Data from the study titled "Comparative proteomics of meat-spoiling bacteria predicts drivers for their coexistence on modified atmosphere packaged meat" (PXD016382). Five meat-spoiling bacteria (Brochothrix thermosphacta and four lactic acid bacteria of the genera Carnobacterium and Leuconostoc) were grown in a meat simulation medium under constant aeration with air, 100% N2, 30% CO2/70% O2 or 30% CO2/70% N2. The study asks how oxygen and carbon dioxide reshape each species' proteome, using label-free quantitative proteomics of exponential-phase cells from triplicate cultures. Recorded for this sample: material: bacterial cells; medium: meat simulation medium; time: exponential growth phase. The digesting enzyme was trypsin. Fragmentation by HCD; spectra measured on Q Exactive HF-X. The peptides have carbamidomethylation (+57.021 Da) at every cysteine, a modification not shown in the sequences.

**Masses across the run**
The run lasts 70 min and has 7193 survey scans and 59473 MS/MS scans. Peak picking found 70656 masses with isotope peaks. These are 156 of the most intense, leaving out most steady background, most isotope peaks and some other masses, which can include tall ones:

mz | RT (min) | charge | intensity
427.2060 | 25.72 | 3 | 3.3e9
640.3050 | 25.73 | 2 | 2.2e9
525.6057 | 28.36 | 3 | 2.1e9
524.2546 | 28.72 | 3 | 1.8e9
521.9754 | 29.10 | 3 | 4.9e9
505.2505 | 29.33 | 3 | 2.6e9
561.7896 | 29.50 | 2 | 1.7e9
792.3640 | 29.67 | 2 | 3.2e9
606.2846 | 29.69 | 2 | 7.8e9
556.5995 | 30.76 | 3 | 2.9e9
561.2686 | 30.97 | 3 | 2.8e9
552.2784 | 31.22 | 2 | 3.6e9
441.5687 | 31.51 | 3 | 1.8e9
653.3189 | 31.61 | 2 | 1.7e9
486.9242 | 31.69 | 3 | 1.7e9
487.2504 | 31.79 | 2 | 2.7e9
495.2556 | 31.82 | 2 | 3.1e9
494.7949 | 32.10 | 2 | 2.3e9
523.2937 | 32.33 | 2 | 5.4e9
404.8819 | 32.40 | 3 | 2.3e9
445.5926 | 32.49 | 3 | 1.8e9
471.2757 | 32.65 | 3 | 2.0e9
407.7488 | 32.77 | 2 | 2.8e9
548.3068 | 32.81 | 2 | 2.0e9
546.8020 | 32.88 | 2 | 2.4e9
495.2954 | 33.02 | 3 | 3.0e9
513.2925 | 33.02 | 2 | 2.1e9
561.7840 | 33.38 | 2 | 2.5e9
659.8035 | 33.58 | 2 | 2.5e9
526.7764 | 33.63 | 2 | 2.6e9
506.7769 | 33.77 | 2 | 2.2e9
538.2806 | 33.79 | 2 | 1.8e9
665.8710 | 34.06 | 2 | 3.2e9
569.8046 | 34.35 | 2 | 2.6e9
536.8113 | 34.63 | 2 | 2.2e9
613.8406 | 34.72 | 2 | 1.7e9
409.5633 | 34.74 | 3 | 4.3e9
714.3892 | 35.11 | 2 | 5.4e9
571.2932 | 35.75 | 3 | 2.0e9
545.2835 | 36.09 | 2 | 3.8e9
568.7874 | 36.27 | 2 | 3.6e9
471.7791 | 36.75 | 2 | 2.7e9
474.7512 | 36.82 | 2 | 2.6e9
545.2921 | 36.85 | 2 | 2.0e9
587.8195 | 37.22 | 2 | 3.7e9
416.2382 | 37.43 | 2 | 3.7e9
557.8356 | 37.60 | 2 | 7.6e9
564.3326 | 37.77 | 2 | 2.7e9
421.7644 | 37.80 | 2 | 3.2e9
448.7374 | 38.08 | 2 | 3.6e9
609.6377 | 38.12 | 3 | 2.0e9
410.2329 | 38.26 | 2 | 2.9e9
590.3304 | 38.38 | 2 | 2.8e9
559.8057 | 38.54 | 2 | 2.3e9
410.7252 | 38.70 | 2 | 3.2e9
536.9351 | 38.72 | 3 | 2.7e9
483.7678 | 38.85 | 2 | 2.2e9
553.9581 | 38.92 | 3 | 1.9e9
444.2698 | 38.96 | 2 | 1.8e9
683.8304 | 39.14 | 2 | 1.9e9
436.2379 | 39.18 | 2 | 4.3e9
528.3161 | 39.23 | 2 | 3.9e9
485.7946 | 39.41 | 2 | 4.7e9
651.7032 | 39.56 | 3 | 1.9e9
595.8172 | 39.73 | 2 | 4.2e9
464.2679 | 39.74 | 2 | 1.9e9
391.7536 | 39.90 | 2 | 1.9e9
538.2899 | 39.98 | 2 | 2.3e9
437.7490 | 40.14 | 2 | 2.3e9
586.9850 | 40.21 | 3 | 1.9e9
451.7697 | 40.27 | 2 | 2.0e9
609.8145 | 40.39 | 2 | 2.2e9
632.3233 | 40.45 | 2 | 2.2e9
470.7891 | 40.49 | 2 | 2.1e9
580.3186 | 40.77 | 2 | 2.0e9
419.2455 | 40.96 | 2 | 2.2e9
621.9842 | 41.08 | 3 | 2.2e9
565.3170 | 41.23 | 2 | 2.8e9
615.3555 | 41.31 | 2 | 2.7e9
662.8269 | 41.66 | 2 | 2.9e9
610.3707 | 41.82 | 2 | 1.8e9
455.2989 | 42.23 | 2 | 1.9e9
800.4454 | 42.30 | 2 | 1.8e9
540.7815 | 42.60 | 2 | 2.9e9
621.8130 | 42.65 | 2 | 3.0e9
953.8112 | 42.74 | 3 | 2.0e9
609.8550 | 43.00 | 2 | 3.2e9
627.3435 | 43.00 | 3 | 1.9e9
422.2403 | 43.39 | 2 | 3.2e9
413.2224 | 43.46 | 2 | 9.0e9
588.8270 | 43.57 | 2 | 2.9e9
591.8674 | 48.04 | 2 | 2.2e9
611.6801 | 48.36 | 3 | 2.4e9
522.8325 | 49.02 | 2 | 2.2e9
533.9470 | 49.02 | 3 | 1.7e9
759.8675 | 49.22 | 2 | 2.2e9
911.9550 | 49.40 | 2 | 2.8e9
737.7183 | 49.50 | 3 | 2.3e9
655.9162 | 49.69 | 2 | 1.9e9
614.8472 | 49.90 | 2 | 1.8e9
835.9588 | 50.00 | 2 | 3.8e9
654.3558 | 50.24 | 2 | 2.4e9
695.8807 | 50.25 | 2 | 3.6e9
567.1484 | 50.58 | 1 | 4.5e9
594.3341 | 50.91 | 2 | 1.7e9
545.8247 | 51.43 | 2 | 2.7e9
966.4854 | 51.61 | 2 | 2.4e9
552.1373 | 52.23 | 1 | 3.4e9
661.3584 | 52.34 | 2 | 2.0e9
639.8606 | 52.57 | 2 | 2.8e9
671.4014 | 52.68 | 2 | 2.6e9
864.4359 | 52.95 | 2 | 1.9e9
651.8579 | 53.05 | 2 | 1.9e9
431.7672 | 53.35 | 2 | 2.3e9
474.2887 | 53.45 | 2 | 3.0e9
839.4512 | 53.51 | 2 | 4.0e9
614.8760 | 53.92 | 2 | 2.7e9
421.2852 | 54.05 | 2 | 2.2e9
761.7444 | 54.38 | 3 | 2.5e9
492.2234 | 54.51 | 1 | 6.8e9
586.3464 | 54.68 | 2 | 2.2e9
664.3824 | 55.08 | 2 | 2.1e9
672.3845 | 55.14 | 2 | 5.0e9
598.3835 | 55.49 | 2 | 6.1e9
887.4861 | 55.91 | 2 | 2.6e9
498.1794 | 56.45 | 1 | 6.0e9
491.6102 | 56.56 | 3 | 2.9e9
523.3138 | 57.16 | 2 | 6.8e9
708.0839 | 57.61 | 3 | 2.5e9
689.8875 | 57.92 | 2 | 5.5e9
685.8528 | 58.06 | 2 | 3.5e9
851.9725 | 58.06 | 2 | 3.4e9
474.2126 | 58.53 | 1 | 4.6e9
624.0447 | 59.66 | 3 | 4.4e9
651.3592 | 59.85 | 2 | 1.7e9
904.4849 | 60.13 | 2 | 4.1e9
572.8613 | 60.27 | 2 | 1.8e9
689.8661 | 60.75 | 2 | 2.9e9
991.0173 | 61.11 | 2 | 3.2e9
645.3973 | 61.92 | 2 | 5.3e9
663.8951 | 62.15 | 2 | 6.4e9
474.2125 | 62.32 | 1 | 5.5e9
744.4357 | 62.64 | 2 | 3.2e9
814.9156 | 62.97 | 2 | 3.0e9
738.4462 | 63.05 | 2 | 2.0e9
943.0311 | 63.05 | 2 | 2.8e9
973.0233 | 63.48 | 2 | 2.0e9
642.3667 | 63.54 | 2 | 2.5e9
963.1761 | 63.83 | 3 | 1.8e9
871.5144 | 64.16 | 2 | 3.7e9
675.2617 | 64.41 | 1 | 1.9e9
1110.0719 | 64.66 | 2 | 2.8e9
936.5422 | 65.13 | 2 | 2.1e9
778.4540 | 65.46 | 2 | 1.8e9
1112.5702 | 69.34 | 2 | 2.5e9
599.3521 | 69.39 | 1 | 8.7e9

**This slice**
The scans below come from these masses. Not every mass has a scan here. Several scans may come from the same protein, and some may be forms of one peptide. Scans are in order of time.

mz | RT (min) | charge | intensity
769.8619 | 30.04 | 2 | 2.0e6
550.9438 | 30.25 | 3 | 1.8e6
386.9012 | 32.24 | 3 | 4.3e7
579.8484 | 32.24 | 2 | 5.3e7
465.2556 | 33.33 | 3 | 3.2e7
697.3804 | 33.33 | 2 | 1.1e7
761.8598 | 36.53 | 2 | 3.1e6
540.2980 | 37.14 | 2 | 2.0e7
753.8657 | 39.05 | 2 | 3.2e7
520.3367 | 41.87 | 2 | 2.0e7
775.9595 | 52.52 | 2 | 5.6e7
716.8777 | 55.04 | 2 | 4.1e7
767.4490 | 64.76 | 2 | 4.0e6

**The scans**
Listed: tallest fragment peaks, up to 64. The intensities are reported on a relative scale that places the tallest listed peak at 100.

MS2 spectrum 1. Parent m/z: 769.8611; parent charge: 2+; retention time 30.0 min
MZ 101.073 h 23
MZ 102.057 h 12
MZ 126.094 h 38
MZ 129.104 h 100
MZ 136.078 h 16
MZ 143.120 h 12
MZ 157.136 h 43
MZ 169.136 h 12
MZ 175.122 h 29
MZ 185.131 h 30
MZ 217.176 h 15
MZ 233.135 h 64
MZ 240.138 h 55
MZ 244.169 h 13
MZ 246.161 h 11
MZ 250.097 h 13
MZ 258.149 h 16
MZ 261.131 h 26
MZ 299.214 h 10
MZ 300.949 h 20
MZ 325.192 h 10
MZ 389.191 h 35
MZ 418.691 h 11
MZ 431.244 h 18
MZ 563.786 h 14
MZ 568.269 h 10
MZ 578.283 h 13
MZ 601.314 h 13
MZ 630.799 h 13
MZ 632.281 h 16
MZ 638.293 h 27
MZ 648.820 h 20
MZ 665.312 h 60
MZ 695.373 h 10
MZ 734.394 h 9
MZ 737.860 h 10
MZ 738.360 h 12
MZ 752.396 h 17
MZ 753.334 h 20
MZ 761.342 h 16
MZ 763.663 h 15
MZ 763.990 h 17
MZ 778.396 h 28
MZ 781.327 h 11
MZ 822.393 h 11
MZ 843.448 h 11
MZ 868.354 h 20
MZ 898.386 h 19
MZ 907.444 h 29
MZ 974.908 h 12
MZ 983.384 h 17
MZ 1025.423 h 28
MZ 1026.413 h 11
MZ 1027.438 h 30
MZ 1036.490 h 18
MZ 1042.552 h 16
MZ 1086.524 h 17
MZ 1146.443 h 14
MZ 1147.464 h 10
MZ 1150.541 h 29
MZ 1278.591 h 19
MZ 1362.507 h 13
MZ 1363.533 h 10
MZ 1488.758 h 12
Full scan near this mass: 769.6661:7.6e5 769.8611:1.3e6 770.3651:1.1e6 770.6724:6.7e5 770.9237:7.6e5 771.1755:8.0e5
Peptide call: M[+15.9949]LQNEEISM[+15.9949]GQAR
Conf.: 0.99
Protein: ParB/RepB/Spo0J family partition protein (MX635_09095, A0AAW8RDI1)
Assigned peaks: 233.135 is a2 | 665.312 is y6 | 389.191 is b3 | 907.444 is y8 | 175.122 is y1 | 1150.541 is y10 | 778.396 is y7 | 261.131 is b2 | 101.073 is Imm-Q | 1278.591 is y11 | 431.244 is y4 | 1036.490 is y9 | 761.342 is precursor-NH3++ | 632.281 is b5 | 601.314 is y6-CH4SO | 578.283 is y5 | 630.799 is y11-H2O++ | 738.360 is precursor-CH4SO++ isotope | 102.057 is Imm-E | 246.161 is y2 | 843.448 is y8-CH4SO | 737.860 is precursor-CH4SO++ | 325.192 is b3-CH4SO

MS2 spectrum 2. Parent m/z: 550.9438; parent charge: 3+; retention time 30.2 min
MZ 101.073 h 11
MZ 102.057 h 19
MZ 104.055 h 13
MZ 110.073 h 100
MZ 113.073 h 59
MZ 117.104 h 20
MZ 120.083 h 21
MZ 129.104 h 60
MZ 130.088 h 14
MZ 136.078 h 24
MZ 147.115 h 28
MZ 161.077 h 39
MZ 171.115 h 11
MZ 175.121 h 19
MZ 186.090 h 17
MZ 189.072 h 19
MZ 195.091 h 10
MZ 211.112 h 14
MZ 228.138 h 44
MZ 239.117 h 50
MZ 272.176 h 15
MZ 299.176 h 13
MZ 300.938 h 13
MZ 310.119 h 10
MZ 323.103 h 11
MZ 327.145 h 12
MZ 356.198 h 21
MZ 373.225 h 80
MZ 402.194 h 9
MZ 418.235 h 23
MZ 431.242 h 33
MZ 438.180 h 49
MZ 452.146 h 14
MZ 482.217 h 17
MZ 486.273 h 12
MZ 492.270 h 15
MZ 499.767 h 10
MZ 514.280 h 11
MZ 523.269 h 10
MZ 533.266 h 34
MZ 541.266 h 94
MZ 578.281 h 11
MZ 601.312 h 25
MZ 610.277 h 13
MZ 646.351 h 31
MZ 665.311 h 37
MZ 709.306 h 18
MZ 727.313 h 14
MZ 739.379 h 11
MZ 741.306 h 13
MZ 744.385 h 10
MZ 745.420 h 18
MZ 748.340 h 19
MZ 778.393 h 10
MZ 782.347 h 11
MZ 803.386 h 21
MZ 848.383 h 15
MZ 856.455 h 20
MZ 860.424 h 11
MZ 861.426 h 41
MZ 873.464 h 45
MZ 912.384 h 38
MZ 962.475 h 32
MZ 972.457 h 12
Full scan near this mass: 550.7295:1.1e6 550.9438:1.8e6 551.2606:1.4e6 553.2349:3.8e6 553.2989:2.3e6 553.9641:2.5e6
Relative to scan 1, the neutral mass is about 112.10 Da heavier. Shared peaks include that scan's y1, y4, y5, y6 and y7. Shifted by that mass: that scan's b5 to 744.385 (b6 here).
Peptide call: KMLQNEEISM[+15.9949]GQAR
Conf.: 0.90
Protein: ParB/RepB/Spo0J family partition protein (MX635_09095, A0AAW8RDI1)
Assigned peaks: 665.311 is y6 | 431.242 is y4 | 601.312 is y6-CH4SO | 102.057 is Imm-E | 175.121 is y1 | 104.055 is Imm-M | 101.073 is Imm-Q | 514.280 is y5-CH4SO | 578.281 is y5 | 744.385 is b6 | 778.393 is y7

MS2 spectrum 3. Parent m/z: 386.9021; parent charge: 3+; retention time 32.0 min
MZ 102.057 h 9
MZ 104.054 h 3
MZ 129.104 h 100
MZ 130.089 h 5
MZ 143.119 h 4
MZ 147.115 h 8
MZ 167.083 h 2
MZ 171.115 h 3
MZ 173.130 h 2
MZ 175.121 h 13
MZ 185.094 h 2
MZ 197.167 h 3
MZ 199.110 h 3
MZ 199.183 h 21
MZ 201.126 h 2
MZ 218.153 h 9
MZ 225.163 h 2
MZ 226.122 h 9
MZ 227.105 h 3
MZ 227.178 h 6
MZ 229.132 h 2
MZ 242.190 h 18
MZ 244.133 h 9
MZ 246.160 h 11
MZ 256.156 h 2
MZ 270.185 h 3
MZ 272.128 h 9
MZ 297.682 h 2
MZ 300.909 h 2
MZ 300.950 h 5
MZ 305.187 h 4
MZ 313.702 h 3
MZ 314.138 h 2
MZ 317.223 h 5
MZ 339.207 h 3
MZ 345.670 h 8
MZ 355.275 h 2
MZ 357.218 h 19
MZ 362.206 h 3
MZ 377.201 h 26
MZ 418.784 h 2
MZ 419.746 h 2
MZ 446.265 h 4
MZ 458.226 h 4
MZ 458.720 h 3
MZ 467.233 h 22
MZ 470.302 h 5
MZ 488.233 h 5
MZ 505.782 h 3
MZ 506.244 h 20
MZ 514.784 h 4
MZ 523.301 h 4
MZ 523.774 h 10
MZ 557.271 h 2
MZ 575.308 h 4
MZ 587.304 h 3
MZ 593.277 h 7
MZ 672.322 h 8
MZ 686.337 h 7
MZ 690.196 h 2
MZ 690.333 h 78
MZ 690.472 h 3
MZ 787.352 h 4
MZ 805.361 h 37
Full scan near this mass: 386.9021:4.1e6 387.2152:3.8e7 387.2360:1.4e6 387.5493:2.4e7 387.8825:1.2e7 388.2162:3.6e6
Peptide call: LKLTQEEVAK
Conf.: 0.99
Protein: ParB/RepB/Spo0J family partition protein (MX635_09095, A0AAW8RDI1)
Assigned peaks: 129.104 is y1-H2O | 357.218 is b6++ | 242.190 is b2 | 218.153 is y2 | 102.057 is Imm-E | 147.115 is y1 | 130.089 is y1-NH3 | 317.223 is y3 | 523.301 is y9++ | 575.308 is y5 | 446.265 is y4 | 201.126 is y2-NH3 | 355.275 is b3 | 225.163 is b2-NH3
Apparently also in the isolation window: ILKDPSEMAR (3+, m/z 387.21): 175.121 is y1 | 227.178 is b2 | 246.160 is y2 | 377.201 is y3 | 470.302 is b4 | 506.244 is y4 | 593.277 is y5 | 690.333 is y6 | 805.361 is y7

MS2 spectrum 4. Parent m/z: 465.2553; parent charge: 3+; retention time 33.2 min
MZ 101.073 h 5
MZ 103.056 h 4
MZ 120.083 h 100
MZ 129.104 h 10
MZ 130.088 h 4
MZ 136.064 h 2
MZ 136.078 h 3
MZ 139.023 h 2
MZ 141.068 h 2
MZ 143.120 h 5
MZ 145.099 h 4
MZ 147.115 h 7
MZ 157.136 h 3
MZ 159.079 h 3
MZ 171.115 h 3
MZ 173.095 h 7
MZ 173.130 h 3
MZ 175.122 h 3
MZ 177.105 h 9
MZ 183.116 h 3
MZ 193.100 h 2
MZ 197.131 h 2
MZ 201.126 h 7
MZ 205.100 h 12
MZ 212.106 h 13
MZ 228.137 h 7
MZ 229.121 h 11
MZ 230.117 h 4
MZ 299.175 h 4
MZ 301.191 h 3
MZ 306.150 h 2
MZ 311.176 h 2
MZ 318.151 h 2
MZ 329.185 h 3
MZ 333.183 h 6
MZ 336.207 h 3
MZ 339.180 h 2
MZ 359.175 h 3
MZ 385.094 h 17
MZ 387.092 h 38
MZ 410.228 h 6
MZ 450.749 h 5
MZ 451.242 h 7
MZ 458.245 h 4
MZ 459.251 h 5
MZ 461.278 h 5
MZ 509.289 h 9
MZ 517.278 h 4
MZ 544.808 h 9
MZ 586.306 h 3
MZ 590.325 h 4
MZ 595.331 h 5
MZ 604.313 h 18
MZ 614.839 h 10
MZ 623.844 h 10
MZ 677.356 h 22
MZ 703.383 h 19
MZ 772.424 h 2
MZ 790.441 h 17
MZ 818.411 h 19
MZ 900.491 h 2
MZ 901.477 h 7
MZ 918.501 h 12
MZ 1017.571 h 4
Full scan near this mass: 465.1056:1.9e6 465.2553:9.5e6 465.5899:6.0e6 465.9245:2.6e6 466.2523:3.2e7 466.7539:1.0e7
Peptide call: FGTAVQISEKGEK
Conf.: 0.99
Protein: ParB/RepB/Spo0J family partition protein (MX635_09095, A0AAW8RDI1)
Assigned peaks: 120.083 is Imm-F | 677.356 is y6 | 604.313 is b6 | 790.441 is y7 | 212.106 is int(GTA-H2O) | 205.100 is b2 | 918.501 is y8 | 623.844 is y12++ | 614.839 is y12-H2O++ | 129.104 is y1-H2O | 509.289 is y9++ | 177.105 is a2 | 544.808 is y10++ | 451.242 is y8-NH3++ | 201.126 is int(IS) | 901.477 is y8-NH3 | 147.115 is y1 | 173.095 is int(TA) | 228.137 is int(VQ) | 333.183 is y3 | 461.278 is y4 | 143.120 is int(AV-CO) | 595.331 is y11++ | 450.749 is y8-H2O++ | 101.073 is Imm-Q | 459.251 is precursor-H2O+++ | 590.325 is y5 | 230.117 is int(GTA) | 145.099 is int(TA-CO) | 299.175 is int(AVQ) | 130.088 is y1-NH3 | 458.245 is b5-H2O | 1017.571 is y9 | 183.116 is int(IS-H2O) | 586.306 is b6-H2O | 329.185 is int(QIS) | 359.175 is b4-H2O | 159.079 is int(GT) | 173.130 is int(IS-CO) | 171.115 is int(AV) | 141.068 is int(GT-H2O) | 311.176 is int(QIS-H2O) | 900.491 is y8-H2O | 306.150 is b3 | 339.180 is y6++ | 772.424 is y7-H2O

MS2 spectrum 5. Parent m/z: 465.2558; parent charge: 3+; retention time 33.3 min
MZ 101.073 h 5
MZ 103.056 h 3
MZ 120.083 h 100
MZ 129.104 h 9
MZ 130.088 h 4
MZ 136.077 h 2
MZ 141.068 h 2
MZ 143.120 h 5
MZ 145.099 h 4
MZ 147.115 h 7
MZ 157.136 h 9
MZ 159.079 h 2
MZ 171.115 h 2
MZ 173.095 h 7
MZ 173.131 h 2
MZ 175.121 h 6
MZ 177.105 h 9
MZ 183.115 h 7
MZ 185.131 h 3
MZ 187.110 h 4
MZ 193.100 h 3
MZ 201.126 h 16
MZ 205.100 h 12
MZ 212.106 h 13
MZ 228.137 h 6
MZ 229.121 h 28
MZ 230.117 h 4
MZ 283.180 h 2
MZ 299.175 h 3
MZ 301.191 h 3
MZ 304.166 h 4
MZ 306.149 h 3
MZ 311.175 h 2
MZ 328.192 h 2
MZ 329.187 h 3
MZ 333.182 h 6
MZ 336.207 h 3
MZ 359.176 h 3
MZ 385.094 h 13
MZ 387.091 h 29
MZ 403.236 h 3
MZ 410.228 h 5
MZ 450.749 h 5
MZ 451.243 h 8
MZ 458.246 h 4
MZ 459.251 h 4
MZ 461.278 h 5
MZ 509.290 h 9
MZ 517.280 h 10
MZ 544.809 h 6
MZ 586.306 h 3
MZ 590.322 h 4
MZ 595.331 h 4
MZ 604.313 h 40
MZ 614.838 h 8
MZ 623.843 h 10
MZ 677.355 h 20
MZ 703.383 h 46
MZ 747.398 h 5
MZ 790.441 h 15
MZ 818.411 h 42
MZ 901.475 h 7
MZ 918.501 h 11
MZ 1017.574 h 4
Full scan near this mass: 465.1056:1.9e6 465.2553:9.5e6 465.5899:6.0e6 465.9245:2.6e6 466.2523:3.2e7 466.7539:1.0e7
The same precursor as scan 4 and at about the same time. The peaks in common include that scan's y6, y7, y8, y9, y9++, y10++, y11++ and y12++.
Peptide call: FGTAVQISEKGEK
Conf.: 0.99
Protein: ParB/RepB/Spo0J family partition protein (MX635_09095, A0AAW8RDI1)
Assigned peaks: 120.083 is Imm-F | 604.313 is b6 | 677.355 is y6 | 201.126 is int(IS) | 790.441 is y7 | 212.106 is int(GTA-H2O) | 205.100 is b2 | 918.501 is y8 | 623.843 is y12++ | 177.105 is a2 | 129.104 is y1-H2O | 509.290 is y9++ | 614.838 is y12-H2O++ | 451.243 is y8-NH3++ | 173.095 is int(TA) | 183.115 is int(IS-H2O) | 147.115 is y1 | 901.475 is y8-NH3 | 544.809 is y10++ | 228.137 is int(VQ) | 333.182 is y3 | 450.749 is y8-H2O++ | 461.278 is y4 | 143.120 is int(AV-CO) | 101.073 is Imm-Q | 230.117 is int(GTA) | 130.088 is y1-NH3 | 459.251 is precursor-H2O+++ | 1017.574 is y9 | 145.099 is int(TA-CO) | 595.331 is y11++ | 590.322 is y5 | 458.246 is b5-H2O | 329.187 is int(QIS) | 586.306 is b6-H2O | 359.176 is b4-H2O | 299.175 is int(AVQ) | 306.149 is b3 | 171.115 is int(AV) | 173.131 is int(IS-CO) | 159.079 is int(GT) | 311.175 is int(QIS-H2O) | 141.068 is int(GT-H2O)
Apparently also in the isolation window: IDVSNVER (2+, m/z 466.25): 175.121 is y1 | 229.121 is b2 | 304.166 is y2 | 328.192 is b3 | 403.236 is y3 | 517.280 is y4 | 703.383 is y6 | 818.411 is y7

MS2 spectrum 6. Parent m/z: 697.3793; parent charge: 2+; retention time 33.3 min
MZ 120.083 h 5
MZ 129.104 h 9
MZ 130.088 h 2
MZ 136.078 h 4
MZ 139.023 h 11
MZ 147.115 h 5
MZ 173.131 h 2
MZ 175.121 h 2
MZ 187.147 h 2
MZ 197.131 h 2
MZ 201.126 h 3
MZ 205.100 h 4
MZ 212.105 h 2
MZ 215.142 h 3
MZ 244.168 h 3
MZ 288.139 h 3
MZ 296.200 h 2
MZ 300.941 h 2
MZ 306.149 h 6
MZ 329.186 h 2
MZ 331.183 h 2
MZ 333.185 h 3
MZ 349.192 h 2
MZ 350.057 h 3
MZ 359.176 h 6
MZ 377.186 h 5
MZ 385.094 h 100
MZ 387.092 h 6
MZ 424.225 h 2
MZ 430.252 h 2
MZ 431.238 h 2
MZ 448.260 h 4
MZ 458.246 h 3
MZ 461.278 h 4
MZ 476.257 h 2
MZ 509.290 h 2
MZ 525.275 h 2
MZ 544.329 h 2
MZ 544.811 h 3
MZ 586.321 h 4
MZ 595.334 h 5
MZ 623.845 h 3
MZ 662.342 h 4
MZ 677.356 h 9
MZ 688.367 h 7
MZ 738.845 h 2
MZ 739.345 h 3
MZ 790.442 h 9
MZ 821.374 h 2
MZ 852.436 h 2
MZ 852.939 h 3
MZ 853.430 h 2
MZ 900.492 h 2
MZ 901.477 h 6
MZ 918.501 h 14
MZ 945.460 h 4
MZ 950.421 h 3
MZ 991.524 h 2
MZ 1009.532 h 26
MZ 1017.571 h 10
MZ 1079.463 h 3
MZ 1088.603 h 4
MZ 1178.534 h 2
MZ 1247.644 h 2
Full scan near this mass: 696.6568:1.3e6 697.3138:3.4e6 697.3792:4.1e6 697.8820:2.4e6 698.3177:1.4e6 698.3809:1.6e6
Same neutral mass as scan 4, at another charge and at about the same time. Shared peaks include that scan's y6, y7, y8, y9, y9++, y10++, y11++ and y12++.
Peptide call: FGTAVQISEKGEK
Conf.: 0.99
Protein: ParB/RepB/Spo0J family partition protein (MX635_09095, A0AAW8RDI1)
Assigned peaks: 918.501 is y8 | 1017.571 is y9 | 129.104 is y1-H2O | 790.442 is y7 | 677.356 is y6 | 688.367 is precursor-H2O++ | 359.176 is b4-H2O | 306.149 is b3 | 901.477 is y8-NH3 | 377.186 is b4 | 120.083 is Imm-F | 595.334 is y11++ | 147.115 is y1 | 461.278 is y4 | 205.100 is b2 | 1088.603 is y10 | 448.260 is a5 | 623.845 is y12++ | 288.139 is b3-H2O | 544.811 is y10++ | 458.246 is b5-H2O | 333.185 is y3 | 476.257 is b5 | 130.088 is y1-NH3 | 900.492 is y8-H2O | 329.186 is int(QIS) | 1247.644 is b12 | 509.290 is y9++ | 349.192 is a4

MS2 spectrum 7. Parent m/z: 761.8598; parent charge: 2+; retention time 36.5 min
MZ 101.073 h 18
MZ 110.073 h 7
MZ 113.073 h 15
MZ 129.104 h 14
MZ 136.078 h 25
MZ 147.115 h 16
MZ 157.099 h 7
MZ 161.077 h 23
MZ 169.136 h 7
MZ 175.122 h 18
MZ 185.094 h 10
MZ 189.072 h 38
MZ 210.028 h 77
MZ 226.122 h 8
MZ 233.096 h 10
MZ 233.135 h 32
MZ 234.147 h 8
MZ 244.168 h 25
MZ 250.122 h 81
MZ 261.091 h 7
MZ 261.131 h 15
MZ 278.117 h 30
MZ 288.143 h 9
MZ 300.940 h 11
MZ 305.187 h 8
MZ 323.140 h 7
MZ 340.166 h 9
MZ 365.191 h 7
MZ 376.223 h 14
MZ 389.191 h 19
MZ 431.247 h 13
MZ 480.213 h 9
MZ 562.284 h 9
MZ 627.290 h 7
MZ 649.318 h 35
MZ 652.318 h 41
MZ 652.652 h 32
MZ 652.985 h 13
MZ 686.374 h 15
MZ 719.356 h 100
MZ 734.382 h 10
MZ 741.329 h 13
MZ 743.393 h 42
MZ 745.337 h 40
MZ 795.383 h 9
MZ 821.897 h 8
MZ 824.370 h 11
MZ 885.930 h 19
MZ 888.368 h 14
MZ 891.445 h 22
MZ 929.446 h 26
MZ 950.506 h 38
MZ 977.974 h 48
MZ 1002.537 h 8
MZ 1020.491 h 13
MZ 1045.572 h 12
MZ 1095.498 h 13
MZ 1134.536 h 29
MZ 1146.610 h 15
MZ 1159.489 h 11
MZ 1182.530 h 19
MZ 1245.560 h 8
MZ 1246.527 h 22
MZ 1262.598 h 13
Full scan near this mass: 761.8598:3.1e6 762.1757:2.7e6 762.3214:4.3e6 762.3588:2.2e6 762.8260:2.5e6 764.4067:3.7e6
Against scan 1, the neutral mass is about 16.00 Da lighter. The peaks in common include that scan's b2, b3, y1 and y4. Shifted by that mass: scan 1's y5 to 562.284, y6 to 649.318, y8 to 891.445, y9 to 1020.491, y10 to 1134.536.
Peptide call: M[+15.9949]LQNEEISMGQAR
Conf.: 0.90
Protein: ParB/RepB/Spo0J family partition protein (MX635_09095, A0AAW8RDI1)
Assigned peaks: 649.318 is y6 | 233.135 is a2 | 1134.536 is y10 | 891.445 is y8 | 389.191 is b3 | 101.073 is Imm-Q | 175.122 is y1 | 261.131 is b2 | 431.247 is y4 | 1262.598 is y11 | 1020.491 is y9 | 562.284 is y5 | 1245.560 is y11-NH3

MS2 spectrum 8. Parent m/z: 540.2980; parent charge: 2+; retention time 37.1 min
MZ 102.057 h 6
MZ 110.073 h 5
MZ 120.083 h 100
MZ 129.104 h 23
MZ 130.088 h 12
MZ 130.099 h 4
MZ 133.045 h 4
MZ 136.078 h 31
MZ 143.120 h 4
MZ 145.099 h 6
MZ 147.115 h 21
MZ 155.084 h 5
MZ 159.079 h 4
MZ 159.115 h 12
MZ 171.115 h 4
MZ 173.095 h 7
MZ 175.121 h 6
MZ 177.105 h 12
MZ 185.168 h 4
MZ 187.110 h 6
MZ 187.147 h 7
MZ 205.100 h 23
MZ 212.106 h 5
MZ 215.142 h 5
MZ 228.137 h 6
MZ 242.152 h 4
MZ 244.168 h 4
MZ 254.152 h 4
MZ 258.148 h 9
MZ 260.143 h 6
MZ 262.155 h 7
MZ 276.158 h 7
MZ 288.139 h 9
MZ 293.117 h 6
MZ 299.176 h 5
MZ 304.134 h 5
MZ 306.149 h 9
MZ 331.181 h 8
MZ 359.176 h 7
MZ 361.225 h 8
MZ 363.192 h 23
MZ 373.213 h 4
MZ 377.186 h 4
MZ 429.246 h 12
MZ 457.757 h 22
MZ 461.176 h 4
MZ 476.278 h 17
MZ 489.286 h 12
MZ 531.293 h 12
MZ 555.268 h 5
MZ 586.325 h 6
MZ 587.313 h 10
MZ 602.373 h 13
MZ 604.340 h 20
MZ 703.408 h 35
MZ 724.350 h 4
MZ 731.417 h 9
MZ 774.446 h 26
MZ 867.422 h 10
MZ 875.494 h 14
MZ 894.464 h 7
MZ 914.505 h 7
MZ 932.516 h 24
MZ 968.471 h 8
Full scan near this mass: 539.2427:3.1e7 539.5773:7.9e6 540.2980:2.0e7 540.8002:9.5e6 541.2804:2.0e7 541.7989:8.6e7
Against scan 6, this peptide measures about 314.16 Da lighter. Shared peaks include scan 6's b2, b3, b4 and y1. Shifted by that mass: scan 6's y6 to 363.192 (y3 here), y7 to 476.278 (y4 here), y8 to 604.340 (y5 here), y9 to 703.408 (y6 here), y10 to 774.446 (y7 here).
Peptide call: FGTAVQISEK
Conf.: 0.99
Protein: ParB/RepB/Spo0J family partition protein (MX635_09095, A0AAW8RDI1)
Assigned peaks: 120.083 is Imm-F | 703.408 is y6 | 774.446 is y7 | 932.516 is y9 | 363.192 is y3 | 205.100 is b2 | 129.104 is y1-H2O | 457.757 is y9-H2O++ | 147.115 is y1 | 604.340 is y5 | 476.278 is y4 | 875.494 is y8 | 130.088 is y1-NH3 | 531.293 is precursor-H2O++ | 177.105 is a2 | 429.246 is y8-H2O++ | 587.313 is y5-NH3 | 288.139 is b3-H2O | 258.148 is y2-H2O | 306.149 is b3 | 914.505 is y9-H2O | 359.176 is b4-H2O | 173.095 is int(TA) | 276.158 is y2 | 228.137 is int(VQ) | 586.325 is y5-H2O | 102.057 is Imm-E | 145.099 is int(TA-CO) | 299.176 is int(AVQ) | 155.084 is int(TA-H2O) | 143.120 is int(AV-CO) | 159.079 is int(GT) | 242.152 is int(QI) | 377.186 is b4 | 171.115 is int(AV)

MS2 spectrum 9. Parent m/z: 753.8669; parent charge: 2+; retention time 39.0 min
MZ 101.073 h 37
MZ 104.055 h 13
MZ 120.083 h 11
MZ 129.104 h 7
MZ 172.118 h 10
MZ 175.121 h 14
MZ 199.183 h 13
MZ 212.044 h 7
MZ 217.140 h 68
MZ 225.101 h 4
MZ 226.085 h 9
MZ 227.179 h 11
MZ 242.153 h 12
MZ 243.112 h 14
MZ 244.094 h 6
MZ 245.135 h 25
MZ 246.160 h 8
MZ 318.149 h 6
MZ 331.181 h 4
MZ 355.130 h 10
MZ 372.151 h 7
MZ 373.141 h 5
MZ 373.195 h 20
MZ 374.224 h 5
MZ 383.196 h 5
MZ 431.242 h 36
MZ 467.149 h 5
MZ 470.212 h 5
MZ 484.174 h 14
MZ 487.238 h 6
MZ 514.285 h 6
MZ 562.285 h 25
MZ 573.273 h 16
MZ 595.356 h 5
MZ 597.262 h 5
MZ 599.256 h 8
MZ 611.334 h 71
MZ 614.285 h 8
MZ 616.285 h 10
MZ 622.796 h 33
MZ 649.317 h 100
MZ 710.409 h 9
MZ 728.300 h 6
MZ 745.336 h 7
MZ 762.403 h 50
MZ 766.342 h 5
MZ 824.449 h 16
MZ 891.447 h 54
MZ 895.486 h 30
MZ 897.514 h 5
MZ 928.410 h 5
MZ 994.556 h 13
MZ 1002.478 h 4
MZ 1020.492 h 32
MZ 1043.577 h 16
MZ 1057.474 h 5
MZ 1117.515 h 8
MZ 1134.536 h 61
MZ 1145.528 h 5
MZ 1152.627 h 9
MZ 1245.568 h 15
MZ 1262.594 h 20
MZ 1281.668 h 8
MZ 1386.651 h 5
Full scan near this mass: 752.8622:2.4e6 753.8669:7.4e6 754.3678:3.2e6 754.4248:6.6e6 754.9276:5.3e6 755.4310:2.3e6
Against scan 7, this peptide measures about 15.99 Da lighter. Shared peaks include scan 7's y1, y4, y5, y6, y8, y9, y10 and y11. Moved by the same mass: that scan's b3 to 373.195.
Peptide call: MLQNEEISMGQAR
Conf.: 0.99
Protein: ParB/RepB/Spo0J family partition protein (MX635_09095, A0AAW8RDI1)
Assigned peaks: 649.317 is y6 | 217.140 is a2 | 1134.536 is y10 | 891.447 is y8 | 762.403 is y7 | 101.073 is Imm-Q | 431.242 is y4 | 622.796 is y11-H2O++ | 1020.492 is y9 | 245.135 is b2 | 562.285 is y5 | 1262.594 is y11 | 373.195 is b3 | 1245.568 is y11-NH3 | 243.112 is int(QN) | 175.121 is y1 | 104.055 is Imm-M | 242.153 is int(LQ) | 616.285 is b5 | 355.130 is int(NEE-H2O) | 226.085 is int(NE-H2O) | 246.160 is y2 | 1117.515 is y10-NH3 | 599.256 is b5-NH3 | 244.094 is int(NE) | 728.300 is b6-NH3 | 487.238 is b4 | 373.141 is int(NEE) | 374.224 is y3 | 470.212 is b4-NH3 | 1002.478 is y9-H2O
Apparently also in the isolation window: ILEGTVANVPPQGGR (2+, m/z 754.42): 227.179 is b2 | 611.334 is y6 | 710.409 is y7 | 824.449 is y8 | 895.486 is y9 | 897.514 is b9 | 994.556 is y10 | 1152.627 is y12 | 1281.668 is y13

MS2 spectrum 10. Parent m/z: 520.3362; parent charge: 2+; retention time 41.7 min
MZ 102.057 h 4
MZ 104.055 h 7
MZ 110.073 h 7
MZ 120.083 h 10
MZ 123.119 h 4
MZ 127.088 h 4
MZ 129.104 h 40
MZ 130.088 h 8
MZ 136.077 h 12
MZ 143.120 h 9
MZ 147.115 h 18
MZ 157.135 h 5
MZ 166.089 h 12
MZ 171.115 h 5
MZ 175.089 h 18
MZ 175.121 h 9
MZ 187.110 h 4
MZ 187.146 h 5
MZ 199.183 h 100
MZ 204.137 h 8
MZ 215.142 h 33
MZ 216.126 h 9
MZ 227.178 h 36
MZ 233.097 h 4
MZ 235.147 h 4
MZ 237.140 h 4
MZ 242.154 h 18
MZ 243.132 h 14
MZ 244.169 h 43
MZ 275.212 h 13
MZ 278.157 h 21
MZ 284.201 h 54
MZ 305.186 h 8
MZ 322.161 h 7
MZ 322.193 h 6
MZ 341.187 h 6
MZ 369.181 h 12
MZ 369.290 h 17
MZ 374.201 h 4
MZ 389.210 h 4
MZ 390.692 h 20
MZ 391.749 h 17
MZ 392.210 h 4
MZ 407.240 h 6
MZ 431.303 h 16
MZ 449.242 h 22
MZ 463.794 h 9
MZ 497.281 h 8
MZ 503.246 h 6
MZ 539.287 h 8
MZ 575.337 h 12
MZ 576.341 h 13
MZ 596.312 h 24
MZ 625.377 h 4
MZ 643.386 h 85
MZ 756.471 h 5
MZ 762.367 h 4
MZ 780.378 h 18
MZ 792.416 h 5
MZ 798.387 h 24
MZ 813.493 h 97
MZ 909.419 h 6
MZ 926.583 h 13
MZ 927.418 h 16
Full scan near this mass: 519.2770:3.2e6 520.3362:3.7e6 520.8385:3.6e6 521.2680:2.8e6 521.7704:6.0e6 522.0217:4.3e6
Peptide call: LLGLPDGVKK
Conf.: 0.99
Protein: ParB/RepB/Spo0J family partition protein (MX635_09095, A0AAW8RDI1)
Assigned peaks: 199.183 is a2 | 813.493 is y8 | 643.386 is y6 | 284.201 is b3 | 129.104 is y1-H2O | 227.178 is b2 | 147.115 is y1 | 431.303 is y4 | 926.583 is y9 | 275.212 is y2 | 369.181 is int(PDGV) | 143.120 is int(LG-CO) | 463.794 is y9++ | 130.088 is y1-NH3 | 497.281 is int(PDGVK) | 322.193 is y6++ | 756.471 is y7 | 171.115 is int(LG) | 625.377 is y6-H2O

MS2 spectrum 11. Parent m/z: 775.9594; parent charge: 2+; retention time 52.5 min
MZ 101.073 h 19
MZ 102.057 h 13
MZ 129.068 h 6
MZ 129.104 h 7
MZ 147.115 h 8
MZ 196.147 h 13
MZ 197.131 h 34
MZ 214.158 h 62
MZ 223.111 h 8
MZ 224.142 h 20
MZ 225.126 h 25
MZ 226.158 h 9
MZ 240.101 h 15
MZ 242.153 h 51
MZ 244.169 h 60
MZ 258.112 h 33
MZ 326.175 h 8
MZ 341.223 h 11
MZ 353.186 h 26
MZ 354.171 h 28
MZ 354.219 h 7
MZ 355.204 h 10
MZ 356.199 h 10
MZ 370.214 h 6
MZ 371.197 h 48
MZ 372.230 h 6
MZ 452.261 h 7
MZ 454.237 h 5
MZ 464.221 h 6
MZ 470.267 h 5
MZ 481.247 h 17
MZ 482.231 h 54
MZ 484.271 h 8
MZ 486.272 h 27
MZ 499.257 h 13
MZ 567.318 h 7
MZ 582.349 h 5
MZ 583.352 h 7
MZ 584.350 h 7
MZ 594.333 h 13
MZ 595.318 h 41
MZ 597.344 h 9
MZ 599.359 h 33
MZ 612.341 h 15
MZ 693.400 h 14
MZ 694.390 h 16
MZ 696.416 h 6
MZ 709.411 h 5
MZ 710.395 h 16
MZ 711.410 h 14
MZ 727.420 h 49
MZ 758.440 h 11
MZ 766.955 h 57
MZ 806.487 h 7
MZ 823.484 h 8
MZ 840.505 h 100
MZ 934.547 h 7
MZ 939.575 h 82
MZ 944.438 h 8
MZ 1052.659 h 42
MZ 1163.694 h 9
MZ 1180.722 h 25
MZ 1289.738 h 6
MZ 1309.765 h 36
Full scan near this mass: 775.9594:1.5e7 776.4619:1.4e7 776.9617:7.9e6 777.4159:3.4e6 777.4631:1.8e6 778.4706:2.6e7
Peptide call: QLEQLVIQLNQPK
Conf.: 0.99
Protein: ParB/RepB/Spo0J family partition protein (MX635_09095, A0AAW8RDI1)
Assigned peaks: 840.505 is y7 | 939.575 is y8 | 214.158 is a2 | 244.169 is y2 | 766.955 is precursor-H2O++ | 482.231 is b4-NH3 | 242.153 is b2 | 727.420 is y6 | 371.197 is b3 | 1052.659 is y9 | 595.318 is b5-NH3 | 1309.765 is y11 | 599.359 is y5 | 258.112 is int(EQ) | 354.171 is b3-NH3 | 486.272 is y4 | 353.186 is b3-H2O | 1180.722 is y10 | 225.126 is b2-NH3 | 224.142 is b2-H2O | 101.073 is a1 | 481.247 is b4-H2O | 694.390 is b6-NH3 | 710.395 is y6-NH3 | 612.341 is b5 | 240.101 is int(EQ-H2O) | 693.400 is b6-H2O | 711.410 is b6 | 594.333 is b5-H2O | 102.057 is Imm-E | 499.257 is b4 | 341.223 is int(QLV) | 356.199 is int(QLN) | 355.204 is y3-NH3 | 226.158 is y2-H2O | 1163.694 is y10-NH3 | 147.115 is y1 | 823.484 is y7-NH3 | 806.487 is b7-H2O | 584.350 is a5 | 129.104 is y1-H2O | 934.547 is b8-H2O | 354.219 is y3-H2O | 372.230 is y3 | 1289.738 is b11-H2O | 470.267 is int(EQLV) | 582.349 is y10-NH3++

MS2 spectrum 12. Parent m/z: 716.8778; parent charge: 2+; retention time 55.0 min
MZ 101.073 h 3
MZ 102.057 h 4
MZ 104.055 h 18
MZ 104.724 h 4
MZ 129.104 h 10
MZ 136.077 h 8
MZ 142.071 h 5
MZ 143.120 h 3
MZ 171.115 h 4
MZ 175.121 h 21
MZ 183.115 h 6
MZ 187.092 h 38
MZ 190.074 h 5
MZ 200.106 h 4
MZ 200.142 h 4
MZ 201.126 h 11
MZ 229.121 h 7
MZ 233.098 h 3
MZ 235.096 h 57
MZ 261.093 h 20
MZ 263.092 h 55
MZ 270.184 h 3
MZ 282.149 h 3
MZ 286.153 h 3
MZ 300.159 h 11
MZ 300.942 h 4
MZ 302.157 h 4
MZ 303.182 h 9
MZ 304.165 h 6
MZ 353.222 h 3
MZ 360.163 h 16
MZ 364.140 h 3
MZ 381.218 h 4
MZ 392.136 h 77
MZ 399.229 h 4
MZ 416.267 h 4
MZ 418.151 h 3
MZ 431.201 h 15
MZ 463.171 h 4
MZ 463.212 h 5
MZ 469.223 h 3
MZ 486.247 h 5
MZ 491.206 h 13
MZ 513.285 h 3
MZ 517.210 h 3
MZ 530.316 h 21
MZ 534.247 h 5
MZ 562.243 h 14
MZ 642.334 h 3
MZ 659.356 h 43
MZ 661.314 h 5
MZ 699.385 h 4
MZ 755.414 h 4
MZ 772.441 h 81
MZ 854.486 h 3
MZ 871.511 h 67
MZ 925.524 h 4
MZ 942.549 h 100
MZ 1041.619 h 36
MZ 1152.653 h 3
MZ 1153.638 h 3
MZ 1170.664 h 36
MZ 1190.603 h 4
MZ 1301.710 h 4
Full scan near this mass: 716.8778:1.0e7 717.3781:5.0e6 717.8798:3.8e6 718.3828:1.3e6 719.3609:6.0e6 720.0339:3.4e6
Peptide call: MMEVAVLENLQR
Conf.: 0.99
Protein: ParB/RepB/Spo0J family partition protein (MX635_09095, A0AAW8RDI1)
Assigned peaks: 942.549 is y8 | 772.441 is y6 | 392.136 is b3 | 871.511 is y7 | 235.096 is a2 | 263.092 is b2 | 659.356 is y5 | 1170.664 is y10 | 1041.619 is y9 | 175.121 is y1 | 530.316 is y4 | 261.093 is int(ME) | 104.055 is Imm-M | 360.163 is int(MEV) | 431.201 is int(MEVA) | 562.243 is b5 | 491.206 is b4 | 201.126 is int(EV-CO) | 300.159 is int(EVA) | 303.182 is y2 | 229.121 is int(EV) | 661.314 is b6 | 463.212 is a4 | 534.247 is a5 | 1301.710 is y11 | 171.115 is int(VA) | 416.267 is y3 | 399.229 is int(EVAV) | 755.414 is y6-NH3 | 925.524 is y8-NH3 | 102.057 is Imm-E | 282.149 is int(EVA-H2O) | 101.073 is Imm-Q | 642.334 is y5-NH3 | 854.486 is y7-NH3 | 364.140 is a3 | 233.098 is int(ME-CO) | 270.184 is int(VAV) | 1152.653 is y10-H2O | 513.285 is y4-NH3 | 143.120 is int(VA-CO) | 1153.638 is y10-NH3 | 286.153 is y2-NH3

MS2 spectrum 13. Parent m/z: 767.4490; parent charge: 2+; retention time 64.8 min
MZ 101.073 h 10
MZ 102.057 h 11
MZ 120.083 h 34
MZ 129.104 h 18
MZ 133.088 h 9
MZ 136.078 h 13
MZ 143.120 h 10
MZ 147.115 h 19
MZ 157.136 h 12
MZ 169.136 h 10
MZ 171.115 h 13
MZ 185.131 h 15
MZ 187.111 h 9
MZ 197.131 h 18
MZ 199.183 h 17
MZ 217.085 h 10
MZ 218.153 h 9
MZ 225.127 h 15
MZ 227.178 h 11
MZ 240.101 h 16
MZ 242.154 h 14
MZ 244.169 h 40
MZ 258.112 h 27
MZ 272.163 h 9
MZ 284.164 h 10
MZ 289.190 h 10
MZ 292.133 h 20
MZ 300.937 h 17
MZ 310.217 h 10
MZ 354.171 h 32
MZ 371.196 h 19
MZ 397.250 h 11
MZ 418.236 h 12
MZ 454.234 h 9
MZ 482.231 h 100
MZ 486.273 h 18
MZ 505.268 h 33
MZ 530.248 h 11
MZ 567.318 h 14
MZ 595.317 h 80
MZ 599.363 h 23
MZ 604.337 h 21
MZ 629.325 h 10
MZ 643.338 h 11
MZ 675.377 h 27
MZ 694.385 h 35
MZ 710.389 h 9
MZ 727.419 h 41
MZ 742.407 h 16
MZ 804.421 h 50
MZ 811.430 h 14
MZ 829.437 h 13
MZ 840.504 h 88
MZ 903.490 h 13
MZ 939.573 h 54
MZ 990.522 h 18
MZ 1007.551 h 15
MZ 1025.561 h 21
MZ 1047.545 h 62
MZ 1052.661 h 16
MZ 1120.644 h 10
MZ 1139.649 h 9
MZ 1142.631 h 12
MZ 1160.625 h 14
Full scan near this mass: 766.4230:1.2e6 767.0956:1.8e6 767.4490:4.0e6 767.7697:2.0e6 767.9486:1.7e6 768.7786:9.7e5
Against scan 11, this peptide measures about 17.02 Da lighter. The peaks in common include that scan's y1, y2, y4, y5, y6, y7, y8 and y9. Moved by the same mass: that scan's b4 to 482.231, b5 to 595.317, b6 to 694.385.
Peptide call: QLEQ[-17.0265]LVIQLNQPK
Conf.: 0.75
Protein: ParB/RepB/Spo0J family partition protein (MX635_09095, A0AAW8RDI1), if the peptide is right
Assigned peaks: 482.231 is b4 | 840.504 is y7 | 595.317 is b5 | 939.573 is y8 | 727.419 is y6 | 244.169 is y2 | 694.385 is b6 | 354.171 is b3-NH3 | 599.363 is y5 | 371.196 is b3 | 147.115 is y1 | 486.273 is y4 | 129.104 is y1-H2O | 1052.661 is y9 | 225.127 is b2-NH3 | 567.318 is a5 | 242.154 is b2 | 102.057 is Imm-E | 101.073 is a1 | 710.389 is y6-NH3 | 454.234 is a4

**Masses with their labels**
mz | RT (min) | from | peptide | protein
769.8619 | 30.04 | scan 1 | M[+15.9949]LQNEEISM[+15.9949]GQAR | ParB/RepB/Spo0J family partition protein (A0AAW8RDI1)
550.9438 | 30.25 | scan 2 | KMLQNEEISM[+15.9949]GQAR | ParB/RepB/Spo0J family partition protein (A0AAW8RDI1)
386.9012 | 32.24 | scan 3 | LKLTQEEVAK | ParB/RepB/Spo0J family partition protein (A0AAW8RDI1)
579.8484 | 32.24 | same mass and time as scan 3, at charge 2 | LKLTQEEVAK | ParB/RepB/Spo0J family partition protein (A0AAW8RDI1)
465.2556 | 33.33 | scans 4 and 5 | FGTAVQISEKGEK | ParB/RepB/Spo0J family partition protein (A0AAW8RDI1)
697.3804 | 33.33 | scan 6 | FGTAVQISEKGEK | ParB/RepB/Spo0J family partition protein (A0AAW8RDI1)
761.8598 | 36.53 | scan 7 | M[+15.9949]LQNEEISMGQAR | ParB/RepB/Spo0J family partition protein (A0AAW8RDI1)
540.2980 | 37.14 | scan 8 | FGTAVQISEK | ParB/RepB/Spo0J family partition protein (A0AAW8RDI1)
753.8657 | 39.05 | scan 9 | MLQNEEISMGQAR | ParB/RepB/Spo0J family partition protein (A0AAW8RDI1)
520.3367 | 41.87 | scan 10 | LLGLPDGVKK | ParB/RepB/Spo0J family partition protein (A0AAW8RDI1)
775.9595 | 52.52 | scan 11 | QLEQLVIQLNQPK | ParB/RepB/Spo0J family partition protein (A0AAW8RDI1)
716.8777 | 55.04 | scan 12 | MMEVAVLENLQR | ParB/RepB/Spo0J family partition protein (A0AAW8RDI1)
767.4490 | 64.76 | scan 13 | QLEQ[-17.0265]LVIQLNQPK (uncertain) | ParB/RepB/Spo0J family partition protein (A0AAW8RDI1), if the peptide is right

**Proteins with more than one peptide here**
- Scans 1, 2, 3, 4, 5, 6, 7, 8, 9, 10, 11 and 12: 8 peptides of ParB/RepB/Spo0J family partition protein (MX635_09095, A0AAW8RDI1). These scans cover residues 115-126, 145-154, 169-191, 218-230 and 257-269 of its 296 residues. Scan 13 may belong here too.